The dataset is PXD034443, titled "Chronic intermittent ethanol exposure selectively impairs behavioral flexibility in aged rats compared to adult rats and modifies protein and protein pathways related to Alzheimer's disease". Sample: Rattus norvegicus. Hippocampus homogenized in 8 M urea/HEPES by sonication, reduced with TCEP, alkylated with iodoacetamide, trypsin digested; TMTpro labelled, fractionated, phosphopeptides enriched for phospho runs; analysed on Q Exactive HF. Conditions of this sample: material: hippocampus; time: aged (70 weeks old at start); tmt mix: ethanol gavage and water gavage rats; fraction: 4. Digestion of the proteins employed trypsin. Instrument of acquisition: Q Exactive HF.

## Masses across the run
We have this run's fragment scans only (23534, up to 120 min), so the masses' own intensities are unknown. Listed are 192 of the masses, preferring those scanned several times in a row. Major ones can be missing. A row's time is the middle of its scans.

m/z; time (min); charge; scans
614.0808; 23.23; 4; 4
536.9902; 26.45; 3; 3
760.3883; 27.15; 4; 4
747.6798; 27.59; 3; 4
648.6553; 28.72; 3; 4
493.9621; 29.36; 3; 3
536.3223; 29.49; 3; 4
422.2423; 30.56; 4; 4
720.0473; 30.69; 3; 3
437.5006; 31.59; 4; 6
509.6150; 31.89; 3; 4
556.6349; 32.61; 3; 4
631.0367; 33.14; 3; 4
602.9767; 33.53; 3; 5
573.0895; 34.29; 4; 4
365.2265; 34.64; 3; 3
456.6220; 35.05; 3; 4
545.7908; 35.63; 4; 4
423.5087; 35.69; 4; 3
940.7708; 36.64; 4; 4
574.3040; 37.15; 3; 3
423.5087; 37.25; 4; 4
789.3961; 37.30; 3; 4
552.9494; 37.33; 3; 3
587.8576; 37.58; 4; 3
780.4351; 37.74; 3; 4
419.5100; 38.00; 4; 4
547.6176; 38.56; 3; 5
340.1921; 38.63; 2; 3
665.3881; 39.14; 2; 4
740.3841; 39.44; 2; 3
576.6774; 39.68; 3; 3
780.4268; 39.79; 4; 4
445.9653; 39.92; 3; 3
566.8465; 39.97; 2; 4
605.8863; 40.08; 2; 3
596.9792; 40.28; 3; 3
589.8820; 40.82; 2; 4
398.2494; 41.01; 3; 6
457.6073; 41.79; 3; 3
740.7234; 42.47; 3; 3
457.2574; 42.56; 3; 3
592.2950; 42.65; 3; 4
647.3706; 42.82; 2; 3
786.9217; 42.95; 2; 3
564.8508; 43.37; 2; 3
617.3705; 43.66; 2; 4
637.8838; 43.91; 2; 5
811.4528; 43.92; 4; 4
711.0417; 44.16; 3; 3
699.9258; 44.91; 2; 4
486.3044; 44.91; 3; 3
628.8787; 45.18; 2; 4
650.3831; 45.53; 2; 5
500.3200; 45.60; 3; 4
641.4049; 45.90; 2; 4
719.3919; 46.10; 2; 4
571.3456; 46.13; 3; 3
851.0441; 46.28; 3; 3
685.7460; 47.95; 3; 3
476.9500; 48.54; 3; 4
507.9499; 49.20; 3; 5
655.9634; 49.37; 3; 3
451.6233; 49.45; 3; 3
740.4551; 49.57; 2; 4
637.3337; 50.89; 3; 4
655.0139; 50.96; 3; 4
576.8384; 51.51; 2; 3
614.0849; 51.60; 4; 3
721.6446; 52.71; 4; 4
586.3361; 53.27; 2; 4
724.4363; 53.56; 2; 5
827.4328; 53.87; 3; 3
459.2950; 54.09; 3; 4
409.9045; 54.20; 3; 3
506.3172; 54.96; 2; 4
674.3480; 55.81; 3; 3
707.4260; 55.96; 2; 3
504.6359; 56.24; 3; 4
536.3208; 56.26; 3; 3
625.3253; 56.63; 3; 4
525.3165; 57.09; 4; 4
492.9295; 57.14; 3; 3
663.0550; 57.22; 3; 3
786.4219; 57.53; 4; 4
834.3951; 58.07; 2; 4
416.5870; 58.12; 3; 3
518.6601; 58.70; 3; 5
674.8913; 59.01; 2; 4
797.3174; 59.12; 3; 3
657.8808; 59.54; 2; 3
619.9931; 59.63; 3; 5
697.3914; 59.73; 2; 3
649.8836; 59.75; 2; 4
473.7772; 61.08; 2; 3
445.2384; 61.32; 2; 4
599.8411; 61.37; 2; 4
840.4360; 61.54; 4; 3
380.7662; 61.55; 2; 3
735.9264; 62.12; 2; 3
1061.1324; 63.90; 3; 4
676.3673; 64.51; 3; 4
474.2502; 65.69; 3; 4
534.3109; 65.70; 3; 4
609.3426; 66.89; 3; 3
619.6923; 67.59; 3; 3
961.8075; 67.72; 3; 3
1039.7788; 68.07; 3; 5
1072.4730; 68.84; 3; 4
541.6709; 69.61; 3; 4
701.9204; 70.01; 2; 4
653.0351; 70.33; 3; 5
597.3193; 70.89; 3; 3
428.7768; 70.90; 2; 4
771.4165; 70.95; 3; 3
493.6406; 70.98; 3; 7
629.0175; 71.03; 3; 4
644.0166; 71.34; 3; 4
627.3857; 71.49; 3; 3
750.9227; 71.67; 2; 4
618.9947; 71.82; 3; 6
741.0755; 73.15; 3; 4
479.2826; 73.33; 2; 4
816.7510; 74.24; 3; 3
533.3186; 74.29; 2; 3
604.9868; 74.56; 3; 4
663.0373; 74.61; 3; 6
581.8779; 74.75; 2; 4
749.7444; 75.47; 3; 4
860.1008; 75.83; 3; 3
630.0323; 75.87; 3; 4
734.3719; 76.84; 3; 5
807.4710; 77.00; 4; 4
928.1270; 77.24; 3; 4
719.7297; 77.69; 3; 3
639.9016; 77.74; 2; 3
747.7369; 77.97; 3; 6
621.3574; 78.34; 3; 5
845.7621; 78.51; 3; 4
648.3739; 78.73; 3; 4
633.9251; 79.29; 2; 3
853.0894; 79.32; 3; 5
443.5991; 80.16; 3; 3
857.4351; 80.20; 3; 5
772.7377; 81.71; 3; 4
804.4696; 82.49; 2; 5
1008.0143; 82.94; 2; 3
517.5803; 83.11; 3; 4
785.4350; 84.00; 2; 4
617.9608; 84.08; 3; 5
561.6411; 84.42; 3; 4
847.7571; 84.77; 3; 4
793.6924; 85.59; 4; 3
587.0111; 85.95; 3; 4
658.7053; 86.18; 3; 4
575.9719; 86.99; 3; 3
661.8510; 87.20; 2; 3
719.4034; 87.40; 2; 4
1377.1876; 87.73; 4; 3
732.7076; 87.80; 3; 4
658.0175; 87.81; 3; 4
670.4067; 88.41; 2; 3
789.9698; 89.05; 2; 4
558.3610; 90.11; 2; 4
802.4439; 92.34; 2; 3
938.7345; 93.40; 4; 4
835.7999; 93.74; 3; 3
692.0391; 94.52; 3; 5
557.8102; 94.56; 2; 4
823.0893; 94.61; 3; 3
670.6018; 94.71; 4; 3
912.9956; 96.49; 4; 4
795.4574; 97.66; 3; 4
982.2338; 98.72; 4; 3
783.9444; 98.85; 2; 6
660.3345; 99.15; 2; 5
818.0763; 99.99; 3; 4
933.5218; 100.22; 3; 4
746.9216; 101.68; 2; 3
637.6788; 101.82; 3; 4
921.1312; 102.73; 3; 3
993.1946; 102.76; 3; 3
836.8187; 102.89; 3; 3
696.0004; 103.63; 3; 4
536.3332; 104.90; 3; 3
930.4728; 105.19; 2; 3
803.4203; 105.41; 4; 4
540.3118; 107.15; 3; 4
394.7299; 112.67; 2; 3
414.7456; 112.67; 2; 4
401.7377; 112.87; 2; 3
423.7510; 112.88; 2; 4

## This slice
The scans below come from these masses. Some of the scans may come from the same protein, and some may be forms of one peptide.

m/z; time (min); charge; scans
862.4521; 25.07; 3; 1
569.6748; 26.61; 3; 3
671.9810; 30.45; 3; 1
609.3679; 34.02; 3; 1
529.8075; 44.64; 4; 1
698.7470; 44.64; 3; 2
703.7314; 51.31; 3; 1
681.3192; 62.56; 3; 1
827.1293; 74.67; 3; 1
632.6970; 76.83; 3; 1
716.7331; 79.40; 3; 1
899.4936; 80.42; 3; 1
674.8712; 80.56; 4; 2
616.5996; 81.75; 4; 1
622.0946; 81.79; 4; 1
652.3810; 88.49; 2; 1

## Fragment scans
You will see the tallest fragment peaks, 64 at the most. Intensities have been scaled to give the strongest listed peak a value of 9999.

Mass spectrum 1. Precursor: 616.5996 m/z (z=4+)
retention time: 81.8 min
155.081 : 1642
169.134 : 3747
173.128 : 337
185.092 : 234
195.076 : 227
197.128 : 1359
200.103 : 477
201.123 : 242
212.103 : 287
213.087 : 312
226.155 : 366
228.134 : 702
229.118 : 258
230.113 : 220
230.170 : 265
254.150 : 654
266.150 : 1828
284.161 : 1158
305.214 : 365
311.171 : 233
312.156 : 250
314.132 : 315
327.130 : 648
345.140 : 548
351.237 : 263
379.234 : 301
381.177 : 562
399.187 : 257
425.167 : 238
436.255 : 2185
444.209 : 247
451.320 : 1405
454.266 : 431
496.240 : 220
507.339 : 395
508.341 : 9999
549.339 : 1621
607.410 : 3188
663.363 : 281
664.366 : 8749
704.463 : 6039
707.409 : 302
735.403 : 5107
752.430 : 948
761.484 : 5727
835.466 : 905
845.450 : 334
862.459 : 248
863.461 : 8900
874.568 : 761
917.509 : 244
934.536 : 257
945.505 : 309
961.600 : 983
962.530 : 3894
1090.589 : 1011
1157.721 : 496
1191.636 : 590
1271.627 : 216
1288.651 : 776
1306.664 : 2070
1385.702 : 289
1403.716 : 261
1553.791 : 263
Likeliest peptide: [TMTpro]-MLDAQVQTDPVSIGPVGK[TMTpro]
Conf.: 0.99
Alternative assignments: n/a
Protein: Isoform 3 of Breast carcinoma-amplified sequence 1 homolog (Bcas1, Q3ZB98-3) (or a close relative)
Annotated peaks: internal-GP 155.081; internal-PV-CO 169.134; internal-SI-CO 173.128; internal-DP-CO 185.092; internal-PV 197.128; internal-AQ 200.103; internal-SI 201.123; internal-QT-H2O 212.103; internal-DP 213.087; internal-QV 228.134; internal-LD 229.118; internal-QT 230.113; internal-GPV 254.150; internal-PVS-H2O 266.150; internal-PVS 284.161; whole tag 305.214; internal-GPVG 311.171; internal-DPV 312.156; internal-QTD-H2O 327.130; internal-QTD 345.140; internal-DPVS 399.187; b1 436.255; internal-VQTD 444.209; y1 451.320; internal-PVSIG 454.266; y2 508.341; b2 549.339; y3 607.410; b3 664.366; y4 704.463; a4 707.409; b4 735.403; y5 761.484; a5 835.466; b5-H2O 845.450; b5 863.461; y6 874.568; a6 934.536; b6-NH3 945.505; y7 961.600; b6 962.530; b7 1090.589; y9 1157.721; b8 1191.636; b9-H2O 1288.651; b9 1306.664; b10-H2O 1385.702; b10 1403.716

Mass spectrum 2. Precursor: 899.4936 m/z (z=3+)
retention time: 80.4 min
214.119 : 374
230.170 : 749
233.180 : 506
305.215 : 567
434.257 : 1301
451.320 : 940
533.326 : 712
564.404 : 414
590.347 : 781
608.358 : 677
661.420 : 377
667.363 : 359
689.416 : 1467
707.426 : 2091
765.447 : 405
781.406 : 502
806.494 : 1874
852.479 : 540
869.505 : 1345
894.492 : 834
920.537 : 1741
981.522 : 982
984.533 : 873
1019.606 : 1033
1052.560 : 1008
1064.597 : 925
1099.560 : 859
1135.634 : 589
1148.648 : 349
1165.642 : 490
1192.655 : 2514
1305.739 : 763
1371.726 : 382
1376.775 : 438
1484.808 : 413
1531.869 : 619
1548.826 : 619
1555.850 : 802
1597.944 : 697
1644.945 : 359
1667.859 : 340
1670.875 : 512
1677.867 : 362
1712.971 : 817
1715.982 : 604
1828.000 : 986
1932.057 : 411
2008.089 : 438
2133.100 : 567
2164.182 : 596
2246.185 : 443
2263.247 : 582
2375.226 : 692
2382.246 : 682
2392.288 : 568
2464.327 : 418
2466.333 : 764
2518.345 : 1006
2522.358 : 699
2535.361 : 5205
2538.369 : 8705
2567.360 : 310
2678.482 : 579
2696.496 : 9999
Likeliest peptide: [TMTpro]-TTTVVNVEGDALGAGILNHLNQR
Conf.: 0.99
Alternative assignments: n/a
Protein: Amino acid transporter (Slc1a4, A6JQ21)
Annotated peaks: whole tag 305.215; b3-H2O 590.347; b3 608.358; y5 667.363; b4-H2O 689.416; b4 707.426; y6 781.406; b5 806.494; y7 894.492; b6 920.537; b7 1019.606; y9 1064.597; y10 1135.634; b8 1148.648; y11 1192.655; y12 1305.739; y13 1376.775; y15 1548.826; y16 1677.867; b22 2522.358

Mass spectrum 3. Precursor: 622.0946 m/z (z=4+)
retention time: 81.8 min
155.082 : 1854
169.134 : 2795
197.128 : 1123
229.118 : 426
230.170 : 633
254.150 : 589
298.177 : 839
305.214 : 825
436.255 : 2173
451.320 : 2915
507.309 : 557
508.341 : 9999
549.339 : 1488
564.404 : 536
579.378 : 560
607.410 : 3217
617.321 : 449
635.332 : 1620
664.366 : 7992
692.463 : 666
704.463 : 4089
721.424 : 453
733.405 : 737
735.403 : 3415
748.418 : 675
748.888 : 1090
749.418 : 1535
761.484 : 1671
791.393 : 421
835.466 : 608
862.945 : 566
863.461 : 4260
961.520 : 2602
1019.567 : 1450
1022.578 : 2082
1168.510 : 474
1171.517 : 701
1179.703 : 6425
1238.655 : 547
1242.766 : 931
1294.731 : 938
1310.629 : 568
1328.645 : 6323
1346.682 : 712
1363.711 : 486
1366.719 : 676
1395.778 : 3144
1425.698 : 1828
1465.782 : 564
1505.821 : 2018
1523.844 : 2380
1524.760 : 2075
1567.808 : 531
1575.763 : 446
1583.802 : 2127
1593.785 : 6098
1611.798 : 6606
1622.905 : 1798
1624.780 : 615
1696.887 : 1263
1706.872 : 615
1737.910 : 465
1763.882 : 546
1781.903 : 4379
Against scan 1, the neutral mass is about 21.98 Da heavier. The peaks in common include scan 1's b3, b4, b5, y1, y2, y3, y4 and y5. Shifted by that mass: scan 1's b9 to 1328.645, b10 to 1425.698.
Likeliest peptide: [TMTpro]-MLDAQVQTDPVSIGPVGK[TMTpro] with a sodium ion in place of a proton (+21.982 Da) (unlocalised)
Conf.: 0.90
Alternative assignments: n/a
Protein: Isoform 3 of Breast carcinoma-amplified sequence 1 homolog (Bcas1, Q3ZB98-3) (or a close relative)
Annotated peaks: internal-GP 155.082; internal-PV-CO 169.134; internal-PV 197.128; internal-LD 229.118; internal-GPV 254.150; whole tag 305.214; b1 436.255; y1 451.320; y2 508.341; b2 549.339; y3 607.410; b3 664.366; y4 704.463; b4 735.403; y5 761.484; a5 835.466; b5 863.461; y10 1294.731; b9-H2O 1310.629; b9 1328.645; y11 1395.778; b10 1425.698; y12-H2O 1505.821; y12 1523.844; b11 1524.760; a12 1583.802; b12-H2O 1593.785; b12 1611.798; y13 1622.905; b13-H2O 1706.872; b14-H2O 1763.882; b14 1781.903

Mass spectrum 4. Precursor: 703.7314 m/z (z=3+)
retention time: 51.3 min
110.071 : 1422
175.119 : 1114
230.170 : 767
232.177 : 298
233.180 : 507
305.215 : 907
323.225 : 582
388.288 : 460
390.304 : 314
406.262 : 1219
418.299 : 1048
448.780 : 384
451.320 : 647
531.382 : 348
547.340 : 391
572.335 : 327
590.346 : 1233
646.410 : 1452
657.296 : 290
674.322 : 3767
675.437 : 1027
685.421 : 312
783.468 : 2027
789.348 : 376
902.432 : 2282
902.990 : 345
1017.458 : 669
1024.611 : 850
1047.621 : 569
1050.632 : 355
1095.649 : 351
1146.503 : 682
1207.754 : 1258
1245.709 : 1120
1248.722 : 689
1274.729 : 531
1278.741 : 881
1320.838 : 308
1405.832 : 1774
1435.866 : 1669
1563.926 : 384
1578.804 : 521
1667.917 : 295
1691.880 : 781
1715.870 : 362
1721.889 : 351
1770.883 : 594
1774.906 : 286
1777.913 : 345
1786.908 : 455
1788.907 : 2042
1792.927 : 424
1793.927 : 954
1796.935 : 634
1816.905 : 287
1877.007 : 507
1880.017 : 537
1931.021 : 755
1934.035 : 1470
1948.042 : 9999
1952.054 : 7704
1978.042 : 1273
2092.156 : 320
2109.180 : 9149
Likeliest peptide: [TMTpro]-LLK[TMTpro]EDLDQQNER
Conf.: 0.99
Alternative assignments: n/a
Protein: Golgin subfamily A member 4 (Golga4, Q5U4E6)
Annotated peaks: y1 175.119; whole tag 305.215; a1 390.304; b1 418.299; b2 531.382; y5-NH3 657.296; y5 674.322; internal-LK[TMTpro]E 675.437; y6 789.348; y7 902.432; y8 1017.458; y9 1146.503; b5 1207.754; b6 1320.838; b7 1435.866; b8 1563.926; y10 1578.804; y11 1691.880; precursor 2109.180

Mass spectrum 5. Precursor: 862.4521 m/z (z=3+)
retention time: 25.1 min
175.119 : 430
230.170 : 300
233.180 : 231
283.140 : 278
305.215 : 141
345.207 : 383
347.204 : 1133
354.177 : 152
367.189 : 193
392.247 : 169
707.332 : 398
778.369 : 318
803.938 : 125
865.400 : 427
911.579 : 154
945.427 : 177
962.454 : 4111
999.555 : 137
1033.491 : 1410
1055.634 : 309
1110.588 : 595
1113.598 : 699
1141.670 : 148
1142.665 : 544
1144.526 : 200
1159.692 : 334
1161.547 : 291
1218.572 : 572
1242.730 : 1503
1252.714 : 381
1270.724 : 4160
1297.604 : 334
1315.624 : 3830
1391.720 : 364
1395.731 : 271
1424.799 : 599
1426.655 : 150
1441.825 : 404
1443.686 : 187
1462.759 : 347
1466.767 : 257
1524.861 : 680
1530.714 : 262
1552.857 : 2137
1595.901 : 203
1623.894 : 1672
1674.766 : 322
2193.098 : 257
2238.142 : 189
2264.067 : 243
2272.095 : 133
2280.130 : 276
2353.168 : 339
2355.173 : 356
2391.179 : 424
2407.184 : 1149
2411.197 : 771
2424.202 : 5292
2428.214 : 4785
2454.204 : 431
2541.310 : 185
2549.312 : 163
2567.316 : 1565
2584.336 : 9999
Likeliest peptide: [TMTpro]-SSK[TMTpro]GSSQPGQAPSAGTSDTAR
Conf.: 0.99
Alternative assignments: n/a
Protein: Isoform 3 of Breast carcinoma-amplified sequence 1 homolog (Bcas1, Q3ZB98-3) (or a close relative)
Annotated peaks: y1 175.119; internal-QPG 283.140; whole tag 305.215; y3 347.204; internal-PGQA 354.177; b1 392.247; y7 707.332; y8 778.369; b11-NH3++ 803.938; y9 865.400; b3 911.579; y10-NH3 945.427; y10 962.454; y11 1033.491; b5 1055.634; b6 1142.665; y12-NH3 1144.526; y12 1161.547; y13 1218.572; a7 1242.730; b7-H2O 1252.714; b7 1270.724; y14-H2O 1297.604; y14 1315.624; b9 1424.799; y15-NH3 1426.655; y15 1443.686; a10 1524.861; y16 1530.714; b10 1552.857; a11 1595.901; b11 1623.894; y18 1674.766

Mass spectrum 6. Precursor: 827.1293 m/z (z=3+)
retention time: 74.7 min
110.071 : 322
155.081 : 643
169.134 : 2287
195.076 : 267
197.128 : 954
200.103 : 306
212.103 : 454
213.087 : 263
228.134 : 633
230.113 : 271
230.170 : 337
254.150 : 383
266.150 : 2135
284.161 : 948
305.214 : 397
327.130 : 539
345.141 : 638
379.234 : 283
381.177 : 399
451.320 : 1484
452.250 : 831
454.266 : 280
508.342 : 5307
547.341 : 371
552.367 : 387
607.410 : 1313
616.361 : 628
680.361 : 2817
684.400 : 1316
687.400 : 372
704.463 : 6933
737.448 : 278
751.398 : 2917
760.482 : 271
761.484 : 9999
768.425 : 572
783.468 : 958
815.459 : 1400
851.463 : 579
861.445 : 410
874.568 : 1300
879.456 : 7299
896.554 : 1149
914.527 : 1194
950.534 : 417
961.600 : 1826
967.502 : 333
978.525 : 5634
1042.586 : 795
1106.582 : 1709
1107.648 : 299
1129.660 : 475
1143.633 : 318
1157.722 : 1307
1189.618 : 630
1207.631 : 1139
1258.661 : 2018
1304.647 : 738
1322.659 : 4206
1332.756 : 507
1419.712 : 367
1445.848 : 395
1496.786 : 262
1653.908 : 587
Against scan 1, this peptide measures about 16.00 Da heavier. Shared peaks include scan 1's y1, y2, y3, y4, y5, y6, y7 and y9. Moved by the same mass: scan 1's b1 to 452.250, b3 to 680.361, b4 to 751.398, b5 to 879.456, b6 to 978.525.
Likeliest peptide: [TMTpro]-M[Oxidation]LDAQVQTDPVSIGPVGK[TMTpro]
Conf.: 0.99
Alternative assignments: n/a
Protein: Isoform 3 of Breast carcinoma-amplified sequence 1 homolog (Bcas1, Q3ZB98-3) (or a close relative)
Annotated peaks: internal-GP 155.081; internal-PV-CO 169.134; internal-PV 197.128; internal-AQ 200.103; internal-QT-H2O 212.103; internal-DP 213.087; internal-QV 228.134; internal-QT 230.113; internal-GPV 254.150; internal-PVS-H2O 266.150; internal-PVS 284.161; whole tag 305.214; internal-QTD-H2O 327.130; internal-QTD 345.141; y1 451.320; b1 452.250; internal-PVSIG 454.266; y2 508.342; y3 607.410; b3-CH4SO 616.361; b3 680.361; y11++ 687.400; y4 704.463; b4 751.398; y5 761.484; b5-CH4SO 815.459; a5 851.463; b5-H2O 861.445; y6 874.568; b5 879.456; b6-CH4SO 914.527; a6 950.534; y7 961.600; b6 978.525; b7-CH4SO 1042.586; b7 1106.582; b8-CH4SO 1143.633; y9 1157.722; b8-H2O 1189.618; b8 1207.631; b9-CH4SO 1258.661; b9-H2O 1304.647; b9 1322.659; b10 1419.712

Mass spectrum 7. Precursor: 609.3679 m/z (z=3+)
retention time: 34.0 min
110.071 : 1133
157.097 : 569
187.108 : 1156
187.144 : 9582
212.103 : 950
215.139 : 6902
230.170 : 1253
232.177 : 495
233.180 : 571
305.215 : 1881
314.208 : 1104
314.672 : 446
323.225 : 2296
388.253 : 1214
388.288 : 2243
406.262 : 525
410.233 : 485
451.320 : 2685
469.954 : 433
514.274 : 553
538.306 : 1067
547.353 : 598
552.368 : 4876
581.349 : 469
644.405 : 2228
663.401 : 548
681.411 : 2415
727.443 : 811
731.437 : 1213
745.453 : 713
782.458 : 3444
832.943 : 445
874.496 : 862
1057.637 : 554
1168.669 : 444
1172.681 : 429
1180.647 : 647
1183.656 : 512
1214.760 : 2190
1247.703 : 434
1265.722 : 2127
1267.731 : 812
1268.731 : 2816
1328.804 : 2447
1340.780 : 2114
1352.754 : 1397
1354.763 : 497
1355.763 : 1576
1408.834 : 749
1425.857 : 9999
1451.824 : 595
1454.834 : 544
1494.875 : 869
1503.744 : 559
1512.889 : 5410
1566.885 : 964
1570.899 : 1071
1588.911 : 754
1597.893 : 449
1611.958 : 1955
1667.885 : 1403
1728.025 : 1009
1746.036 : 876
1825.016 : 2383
Likeliest peptide: TLVSPNK[TMTpro]TETK[TMTpro]
Conf.: 0.99
Alternative assignments: n/a
Protein: Isoform 3 of Breast carcinoma-amplified sequence 1 homolog (Bcas1, Q3ZB98-3) (or a close relative)
Annotated peaks: internal-VS 187.108; a2 187.144; internal-PN 212.103; b2 215.139; whole tag 305.215; b3 314.208; y1 451.320; internal-NK[TMTpro] 547.353; y2 552.368; internal-PNK[TMTpro] 644.405; y3-H2O 663.401; y3 681.411; internal-SPNK[TMTpro] 731.437; internal-PNK[TMTpro]T 745.453; y4 782.458; internal-PNK[TMTpro]TE 874.496; y5 1214.760; y6 1328.804; y7-NH3 1408.834; y7 1425.857; y8-H2O 1494.875; y8 1512.889; y9 1611.958

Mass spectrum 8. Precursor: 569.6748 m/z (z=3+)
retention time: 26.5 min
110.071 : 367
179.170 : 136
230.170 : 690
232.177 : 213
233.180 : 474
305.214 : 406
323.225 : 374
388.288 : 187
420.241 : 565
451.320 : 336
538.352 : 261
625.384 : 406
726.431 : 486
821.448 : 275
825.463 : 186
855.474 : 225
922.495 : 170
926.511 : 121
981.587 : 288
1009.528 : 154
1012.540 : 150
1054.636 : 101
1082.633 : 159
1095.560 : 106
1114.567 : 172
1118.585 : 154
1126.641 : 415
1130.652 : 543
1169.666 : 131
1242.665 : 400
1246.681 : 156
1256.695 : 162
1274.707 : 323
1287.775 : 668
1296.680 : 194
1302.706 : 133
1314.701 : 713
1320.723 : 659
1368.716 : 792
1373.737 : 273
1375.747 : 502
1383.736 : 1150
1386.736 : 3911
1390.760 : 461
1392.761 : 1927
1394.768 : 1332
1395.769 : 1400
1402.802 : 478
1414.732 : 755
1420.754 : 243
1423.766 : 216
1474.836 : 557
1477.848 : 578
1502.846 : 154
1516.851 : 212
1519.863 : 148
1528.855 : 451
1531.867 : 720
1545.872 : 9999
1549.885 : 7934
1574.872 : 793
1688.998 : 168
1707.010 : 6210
Likeliest peptide: [TMTpro]-N[Deamidated]K[TMTpro]ETSSK[TMTpro]
Conf.: 0.90
Alternative assignments: n/a
Protein: Isoform 3 of Breast carcinoma-amplified sequence 1 homolog (Bcas1, Q3ZB98-3) (or a close relative)
Annotated peaks: whole tag 305.214; b1 420.241; y1 451.320; y2 538.352; y3 625.384; y4 726.431; y5 855.474; b3 981.587; a4 1054.636; b4 1082.633; b5 1169.666; b6 1256.695; y6 1287.775; precursor 1707.010

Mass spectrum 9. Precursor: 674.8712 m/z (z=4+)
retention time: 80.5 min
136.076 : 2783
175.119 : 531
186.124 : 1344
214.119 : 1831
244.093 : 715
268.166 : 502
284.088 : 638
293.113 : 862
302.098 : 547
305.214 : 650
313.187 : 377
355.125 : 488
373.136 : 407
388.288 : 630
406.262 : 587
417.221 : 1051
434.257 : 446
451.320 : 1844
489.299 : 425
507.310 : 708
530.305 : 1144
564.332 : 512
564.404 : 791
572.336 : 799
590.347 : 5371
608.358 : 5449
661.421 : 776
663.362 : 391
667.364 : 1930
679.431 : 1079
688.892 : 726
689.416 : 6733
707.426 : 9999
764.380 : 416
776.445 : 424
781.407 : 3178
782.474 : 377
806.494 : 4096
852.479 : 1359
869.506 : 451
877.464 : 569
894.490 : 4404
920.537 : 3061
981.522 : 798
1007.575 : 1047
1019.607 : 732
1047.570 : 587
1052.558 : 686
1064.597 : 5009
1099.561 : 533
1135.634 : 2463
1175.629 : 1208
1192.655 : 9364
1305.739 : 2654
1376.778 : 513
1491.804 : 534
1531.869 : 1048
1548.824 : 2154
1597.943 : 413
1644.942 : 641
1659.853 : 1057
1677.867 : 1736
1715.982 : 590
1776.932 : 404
The same neutral mass as scan 2, at another charge and at about the same time. The peaks in common include scan 2's y7, y9, y10, y11, y12, y13, y15 and y16.
Likeliest peptide: [TMTpro]-TTTVVNVEGDALGAGILNHLNQR
Conf.: 0.99
Alternative assignments: n/a
Protein: Amino acid transporter (Slc1a4, A6JQ21)
Annotated peaks: y1 175.119; internal-VN-CO 186.124; internal-VN 214.119; internal-GDA 244.093; internal-EGD-H2O 284.088; internal-EGD 302.098; whole tag 305.214; internal-VVN 313.187; internal-EGDA 373.136; b1 406.262; y3 417.221; b2-H2O 489.299; b2 507.310; y4 530.305; b3-H2O 590.347; b3 608.358; y5 667.364; a4 679.431; y13++ 688.892; b4-H2O 689.416; b4 707.426; y6-NH3 764.380; y6 781.407; b5 806.494; y7-NH3 877.464; y7 894.490; b6 920.537; y8 1007.575; b7 1019.607; y9-NH3 1047.570; y9 1064.597; y10 1135.634; y11-NH3 1175.629; y11 1192.655; y12 1305.739; y13 1376.778; y14 1491.804; y15 1548.824; y16-H2O 1659.853; y16 1677.867; y17 1776.932

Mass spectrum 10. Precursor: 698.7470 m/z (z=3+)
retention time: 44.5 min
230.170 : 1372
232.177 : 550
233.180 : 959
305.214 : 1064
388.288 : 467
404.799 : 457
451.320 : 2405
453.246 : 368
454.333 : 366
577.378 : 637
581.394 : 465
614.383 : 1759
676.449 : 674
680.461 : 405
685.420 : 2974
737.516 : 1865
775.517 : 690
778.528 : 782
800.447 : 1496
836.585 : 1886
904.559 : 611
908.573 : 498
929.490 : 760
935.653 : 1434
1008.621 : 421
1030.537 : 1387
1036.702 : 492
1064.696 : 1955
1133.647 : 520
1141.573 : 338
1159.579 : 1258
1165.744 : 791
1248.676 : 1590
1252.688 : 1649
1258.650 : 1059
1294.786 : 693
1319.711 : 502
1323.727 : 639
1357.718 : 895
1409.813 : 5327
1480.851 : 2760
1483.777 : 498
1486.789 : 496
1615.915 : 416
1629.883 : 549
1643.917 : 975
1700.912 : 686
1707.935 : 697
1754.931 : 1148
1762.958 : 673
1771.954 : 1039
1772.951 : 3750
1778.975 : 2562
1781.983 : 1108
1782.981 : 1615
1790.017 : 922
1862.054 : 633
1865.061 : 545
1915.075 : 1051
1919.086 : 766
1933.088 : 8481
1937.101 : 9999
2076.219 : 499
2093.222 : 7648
Likeliest peptide: [TMTpro]-K[TMTpro]VVETEDAYK[TMTpro]
Conf.: 0.99
Alternative assignments: n/a
Protein: Ras-related protein Rab-35 (Rab35, Q5U316)
Annotated peaks: whole tag 305.214; y1 451.320; y9+++ 453.246; y2 614.383; y3 685.420; b1 737.516; y4 800.447; b2 836.585; y5 929.490; b3 935.653; y6 1030.537; a4 1036.702; b4 1064.696; y7-H2O 1141.573; y7 1159.579; b5 1165.744; y8 1258.650; b6 1294.786; y9 1357.718; b7 1409.813; b8 1480.851; a9 1615.915; b9 1643.917

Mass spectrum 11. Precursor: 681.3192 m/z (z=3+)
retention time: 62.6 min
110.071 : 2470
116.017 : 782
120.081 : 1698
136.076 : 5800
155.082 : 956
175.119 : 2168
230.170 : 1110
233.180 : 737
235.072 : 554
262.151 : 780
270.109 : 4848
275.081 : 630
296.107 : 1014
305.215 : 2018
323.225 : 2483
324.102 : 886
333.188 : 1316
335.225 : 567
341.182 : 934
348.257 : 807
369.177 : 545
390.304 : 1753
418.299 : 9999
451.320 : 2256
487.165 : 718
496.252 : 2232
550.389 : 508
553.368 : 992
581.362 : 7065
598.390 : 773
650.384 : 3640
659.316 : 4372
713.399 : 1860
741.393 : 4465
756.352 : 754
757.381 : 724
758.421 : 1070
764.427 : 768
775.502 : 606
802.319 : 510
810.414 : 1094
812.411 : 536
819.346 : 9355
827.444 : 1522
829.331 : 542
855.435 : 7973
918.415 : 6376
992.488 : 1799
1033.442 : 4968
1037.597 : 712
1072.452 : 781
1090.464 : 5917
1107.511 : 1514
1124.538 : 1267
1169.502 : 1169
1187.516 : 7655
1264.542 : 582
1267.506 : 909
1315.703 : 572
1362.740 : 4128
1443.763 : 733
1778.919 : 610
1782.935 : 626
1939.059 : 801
Likeliest peptide: [TMTpro]-LYC[Carbamidomethyl]NPGDVC[Carbamidomethyl]YYASR
Conf.: 0.99
Alternative assignments: n/a
Protein: Collagen type IV alpha 2 chain (Col4a2, F1M6Q3)
Annotated peaks: imm. Y 136.076; internal-PG 155.082; y1 175.119; y2 262.151; internal-PGD 270.109; internal-C[Carbamidomethyl]N 275.081; internal-YC[Carbamidomethyl]-CO 296.107; whole tag 305.215; internal-YC[Carbamidomethyl] 324.102; y3 333.188; internal-PGDV 369.177; a1 390.304; b1 418.299; internal-C[Carbamidomethyl]YY 487.165; y4 496.252; a2 553.368; b2 581.362; y5 659.316; a3 713.399; b3 741.393; y6-NH3 802.319; y6 819.346; a4 827.444; b4 855.435; y7 918.415; b6-NH3 992.488; y8 1033.442; y9-H2O 1072.452; y9 1090.464; b7-NH3 1107.511; b7 1124.538; y10-H2O 1169.502; y10 1187.516

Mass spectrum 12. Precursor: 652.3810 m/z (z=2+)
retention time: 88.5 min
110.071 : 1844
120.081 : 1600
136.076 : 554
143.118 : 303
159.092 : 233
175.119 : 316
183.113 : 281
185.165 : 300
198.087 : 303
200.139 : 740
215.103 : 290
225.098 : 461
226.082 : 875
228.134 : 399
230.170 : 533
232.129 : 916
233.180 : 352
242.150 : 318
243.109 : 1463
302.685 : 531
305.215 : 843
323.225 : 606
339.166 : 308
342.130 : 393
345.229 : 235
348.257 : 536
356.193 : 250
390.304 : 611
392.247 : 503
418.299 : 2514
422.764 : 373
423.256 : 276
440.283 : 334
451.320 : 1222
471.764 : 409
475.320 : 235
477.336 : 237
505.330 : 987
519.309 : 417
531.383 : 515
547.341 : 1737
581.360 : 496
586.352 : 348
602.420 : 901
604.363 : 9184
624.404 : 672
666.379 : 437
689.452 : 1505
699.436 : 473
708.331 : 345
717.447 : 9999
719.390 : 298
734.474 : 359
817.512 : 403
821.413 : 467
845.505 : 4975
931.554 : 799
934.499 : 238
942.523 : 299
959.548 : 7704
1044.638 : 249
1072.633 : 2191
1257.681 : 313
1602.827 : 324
Likeliest peptide: [TMTpro]-IEGLQNLVN
Conf.: 0.99
Alternative assignments: n/a
Protein: Protein phosphatase 1 regulatory subunit 7 (Ppp1r7, Q5HZV9)
Annotated peaks: internal-NL-CO 200.139; y2-NH3 215.103; internal-NL 228.134; y2 232.129; internal-LQ 242.150; internal-QN 243.109; whole tag 305.215; internal-LQN 356.193; a1 390.304; b1 418.299; b2 547.341; b3-H2O 586.352; b3 604.363; a4 689.452; b4-H2O 699.436; b4 717.447; a5 817.512; b5 845.505; a6 931.554; b6-NH3 942.523; b6 959.548; a7 1044.638; b7 1072.633

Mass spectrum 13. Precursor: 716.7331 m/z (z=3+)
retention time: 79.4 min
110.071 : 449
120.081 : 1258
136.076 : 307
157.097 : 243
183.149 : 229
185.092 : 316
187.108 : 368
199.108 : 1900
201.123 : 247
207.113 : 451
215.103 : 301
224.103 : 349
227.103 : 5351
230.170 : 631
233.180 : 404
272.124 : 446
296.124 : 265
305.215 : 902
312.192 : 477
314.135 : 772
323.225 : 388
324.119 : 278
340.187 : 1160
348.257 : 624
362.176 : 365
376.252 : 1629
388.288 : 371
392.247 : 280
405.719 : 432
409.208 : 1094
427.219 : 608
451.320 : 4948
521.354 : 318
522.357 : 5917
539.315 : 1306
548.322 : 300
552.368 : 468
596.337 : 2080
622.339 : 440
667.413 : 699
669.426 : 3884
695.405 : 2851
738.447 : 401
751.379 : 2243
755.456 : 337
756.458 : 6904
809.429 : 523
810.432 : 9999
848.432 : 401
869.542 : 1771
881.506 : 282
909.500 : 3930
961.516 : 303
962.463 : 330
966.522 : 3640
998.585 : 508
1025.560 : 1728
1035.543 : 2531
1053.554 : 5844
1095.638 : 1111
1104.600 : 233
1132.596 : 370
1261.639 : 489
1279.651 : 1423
Likeliest peptide: [TMTpro]-AYGVDVGSPEISFAK[TMTpro]
Conf.: 0.99
Alternative assignments: n/a
Protein: FRY like transcription coactivator (Fryl, D3ZQY4)
Annotated peaks: imm. F 120.081; imm. Y 136.076; internal-GV 157.097; internal-SP 185.092; internal-VD-CO 187.108; internal-PE-CO 199.108; internal-IS 201.123; internal-VD 215.103; internal-PE 227.103; internal-GVD 272.124; internal-SPE-H2O 296.124; whole tag 305.215; internal-SPE 314.135; internal-PEI 340.187; a1 348.257; b1 376.252; internal-SPEI 427.219; y1 451.320; y2 522.357; b2 539.315; y7++ 548.322; b3 596.337; a4 667.413; y3 669.426; b4 695.405; y4-H2O 738.447; y4 756.458; b5 810.432; y5 869.542; a6 881.506; b6 909.500; b7 966.522; y6 998.585; a8 1025.560; b8-H2O 1035.543; b8 1053.554; y7 1095.638; b9-H2O 1132.596; b10-H2O 1261.639; b10 1279.651

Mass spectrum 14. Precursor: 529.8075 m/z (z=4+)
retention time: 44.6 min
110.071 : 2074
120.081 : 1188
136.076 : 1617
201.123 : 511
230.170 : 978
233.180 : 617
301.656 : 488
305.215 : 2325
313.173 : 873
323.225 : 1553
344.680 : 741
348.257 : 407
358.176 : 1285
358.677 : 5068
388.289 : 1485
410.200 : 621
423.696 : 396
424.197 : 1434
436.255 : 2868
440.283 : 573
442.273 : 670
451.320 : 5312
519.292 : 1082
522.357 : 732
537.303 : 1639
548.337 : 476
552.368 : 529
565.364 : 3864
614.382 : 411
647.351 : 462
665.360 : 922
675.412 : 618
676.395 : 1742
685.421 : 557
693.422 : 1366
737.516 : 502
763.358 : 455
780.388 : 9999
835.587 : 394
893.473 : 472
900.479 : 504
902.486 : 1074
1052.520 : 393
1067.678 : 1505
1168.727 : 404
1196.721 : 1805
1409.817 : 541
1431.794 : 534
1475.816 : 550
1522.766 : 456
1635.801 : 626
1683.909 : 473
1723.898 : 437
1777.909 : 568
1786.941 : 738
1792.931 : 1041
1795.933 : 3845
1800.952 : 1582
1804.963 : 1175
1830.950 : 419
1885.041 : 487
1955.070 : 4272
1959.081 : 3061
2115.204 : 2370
Likeliest peptide: [TMTpro]-K[TMTpro]VVETEDAYK[TMTpro], carrying a sodium ion in place of a proton (+21.982 Da) at an undetermined site
Conf.: 0.40
Alternative assignments: n/a
Protein: Ras-related protein Rab-35 (Rab35, Q5U316), if the peptide is right
Annotated peaks: imm. Y 136.076; whole tag 305.215; y1 451.320; y2 614.382; y3 685.421; b1 737.516; y6 1052.520; b7 1431.794

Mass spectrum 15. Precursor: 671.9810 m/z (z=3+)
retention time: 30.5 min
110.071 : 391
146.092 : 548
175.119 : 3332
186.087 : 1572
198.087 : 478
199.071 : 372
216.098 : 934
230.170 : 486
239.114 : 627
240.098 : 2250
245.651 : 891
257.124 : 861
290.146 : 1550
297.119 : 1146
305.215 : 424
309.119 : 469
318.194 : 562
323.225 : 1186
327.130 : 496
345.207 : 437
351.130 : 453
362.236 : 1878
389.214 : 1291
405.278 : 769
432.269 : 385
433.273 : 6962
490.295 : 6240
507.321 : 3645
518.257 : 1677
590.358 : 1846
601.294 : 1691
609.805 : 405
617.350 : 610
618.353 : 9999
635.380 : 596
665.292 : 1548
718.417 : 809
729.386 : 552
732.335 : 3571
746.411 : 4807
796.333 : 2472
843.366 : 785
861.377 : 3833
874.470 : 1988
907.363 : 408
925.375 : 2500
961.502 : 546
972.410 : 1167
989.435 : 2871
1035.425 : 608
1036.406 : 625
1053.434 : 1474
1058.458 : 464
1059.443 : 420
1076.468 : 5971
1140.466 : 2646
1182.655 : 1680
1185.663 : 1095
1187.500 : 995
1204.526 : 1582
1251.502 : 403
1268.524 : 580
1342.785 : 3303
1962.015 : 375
Likeliest peptide: [TMTpro]-GAGQQQSQEMM[Oxidation]EVDR
Conf.: 0.98
Alternative assignments: n/a
Protein: Protein phosphatase 1 regulatory subunit 7 (Ppp1r7, Q5HZV9)
Annotated peaks: y1 175.119; internal-GQ 186.087; internal-QS-H2O 198.087; internal-QS 216.098; internal-QQ 257.124; y2 290.146; whole tag 305.215; b1 362.236; y3 389.214; a2 405.278; b2 433.273; b3 490.295; y4 518.257; a4 590.358; y5-CH4SO 601.294; b4 618.353; y5 665.292; a5 718.417; b5-NH3 729.386; y6-CH4SO 732.335; b5 746.411; y6 796.333; y7-CH4SO 861.377; b6 874.470; y7-H2O 907.363; y7 925.375; b7 961.502; y8-CH4SO 989.435; y8-H2O 1035.425; y8-NH3 1036.406; y8 1053.434; y9-CH4SO 1076.468; y9 1140.466; y10-CH4SO 1204.526; y10-NH3 1251.502; y10 1268.524

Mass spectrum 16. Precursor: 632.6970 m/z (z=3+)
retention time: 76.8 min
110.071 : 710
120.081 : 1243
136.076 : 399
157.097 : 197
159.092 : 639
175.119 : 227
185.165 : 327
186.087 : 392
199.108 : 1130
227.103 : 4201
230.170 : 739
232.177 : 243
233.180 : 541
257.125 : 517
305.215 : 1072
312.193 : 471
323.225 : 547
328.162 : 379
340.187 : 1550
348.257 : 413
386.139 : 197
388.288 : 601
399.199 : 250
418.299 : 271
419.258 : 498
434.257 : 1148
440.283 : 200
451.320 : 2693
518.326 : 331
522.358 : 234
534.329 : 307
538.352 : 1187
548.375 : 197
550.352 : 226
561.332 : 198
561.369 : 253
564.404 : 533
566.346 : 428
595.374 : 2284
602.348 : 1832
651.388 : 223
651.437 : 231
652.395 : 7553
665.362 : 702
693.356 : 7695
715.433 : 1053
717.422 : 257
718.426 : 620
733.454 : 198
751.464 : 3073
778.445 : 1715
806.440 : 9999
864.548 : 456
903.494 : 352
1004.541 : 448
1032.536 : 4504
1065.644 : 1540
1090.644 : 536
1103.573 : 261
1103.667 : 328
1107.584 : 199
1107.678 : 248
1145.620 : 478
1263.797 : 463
Likeliest peptide: [TMTpro]-EVC[Carbamidomethyl]IPEIVGGSK[TMTpro]
Conf.: 0.99
Alternative assignments: n/a
Protein: Storkhead box 2 (Stox2, A0A8I5ZTK2)
Annotated peaks: internal-VG 157.097; internal-PE-CO 199.108; internal-PE 227.103; whole tag 305.215; internal-IPE 340.187; b1 434.257; y1 451.320; y2 538.352; y3 595.374; y4 652.395; a3 665.362; b3 693.356; y5-H2O 733.454; y5 751.464; a4 778.445; b4 806.440; y6 864.548; b5 903.494; a6 1004.541; b6 1032.536; y8 1090.644; b7 1145.620

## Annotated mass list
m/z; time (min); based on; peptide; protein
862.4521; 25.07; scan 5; [TMTpro]-SSK[TMTpro]GSSQPGQAPSAGTSDTAR; Bcas1 (or a close relative)
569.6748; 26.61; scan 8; [TMTpro]-N[Deamidated]K[TMTpro]ETSSK[TMTpro]; Bcas1 (or a close relative)
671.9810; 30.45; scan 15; [TMTpro]-GAGQQQSQEMM[Oxidation]EVDR; Ppp1r7
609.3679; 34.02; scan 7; TLVSPNK[TMTpro]TETK[TMTpro]; Bcas1 (or a close relative)
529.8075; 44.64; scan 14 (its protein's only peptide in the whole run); [TMTpro]-K[TMTpro]VVETEDAYK[TMTpro] + a sodium ion in place of a proton (+21.982 Da) (site open) (only a guess); Rab35, if the peptide is right (rests on one peptide)
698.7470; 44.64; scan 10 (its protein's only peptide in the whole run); [TMTpro]-K[TMTpro]VVETEDAYK[TMTpro]; Rab35 (rests on one peptide)
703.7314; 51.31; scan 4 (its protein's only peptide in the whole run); [TMTpro]-LLK[TMTpro]EDLDQQNER; Golga4 (rests on one peptide)
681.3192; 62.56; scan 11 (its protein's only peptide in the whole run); [TMTpro]-LYC[Carbamidomethyl]NPGDVC[Carbamidomethyl]YYASR; Col4a2 (rests on one peptide)
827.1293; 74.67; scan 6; [TMTpro]-M[Oxidation]LDAQVQTDPVSIGPVGK[TMTpro]; Bcas1 (or a close relative)
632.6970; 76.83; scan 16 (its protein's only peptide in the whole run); [TMTpro]-EVC[Carbamidomethyl]IPEIVGGSK[TMTpro]; Stox2 (rests on one peptide)
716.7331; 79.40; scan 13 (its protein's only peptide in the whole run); [TMTpro]-AYGVDVGSPEISFAK[TMTpro]; Fryl (rests on one peptide)
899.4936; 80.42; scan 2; [TMTpro]-TTTVVNVEGDALGAGILNHLNQR; Slc1a4
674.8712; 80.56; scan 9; [TMTpro]-TTTVVNVEGDALGAGILNHLNQR; Slc1a4
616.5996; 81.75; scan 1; [TMTpro]-MLDAQVQTDPVSIGPVGK[TMTpro]; Bcas1 (or a close relative)
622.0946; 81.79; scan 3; [TMTpro]-MLDAQVQTDPVSIGPVGK[TMTpro] with a sodium ion in place of a proton (+21.982 Da); the site is not settled; Bcas1 (or a close relative)
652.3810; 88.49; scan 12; [TMTpro]-IEGLQNLVN; Ppp1r7

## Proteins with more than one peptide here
- Scans 1, 3, 5, 6, 7 and 8: 4 peptides of Isoform 3 of Breast carcinoma-amplified sequence 1 homolog (Bcas1, Q3ZB98-3). These scans cover residues 293-303, 384-404, 462-468 and 537-554 of its 556 residues. Each could also come from a close relative.
- Scans 12 and 15: 2 peptides of Protein phosphatase 1 regulatory subunit 7 (Ppp1r7, Q5HZV9). These scans cover residues 6-20 and 245-253 of its 360 residues.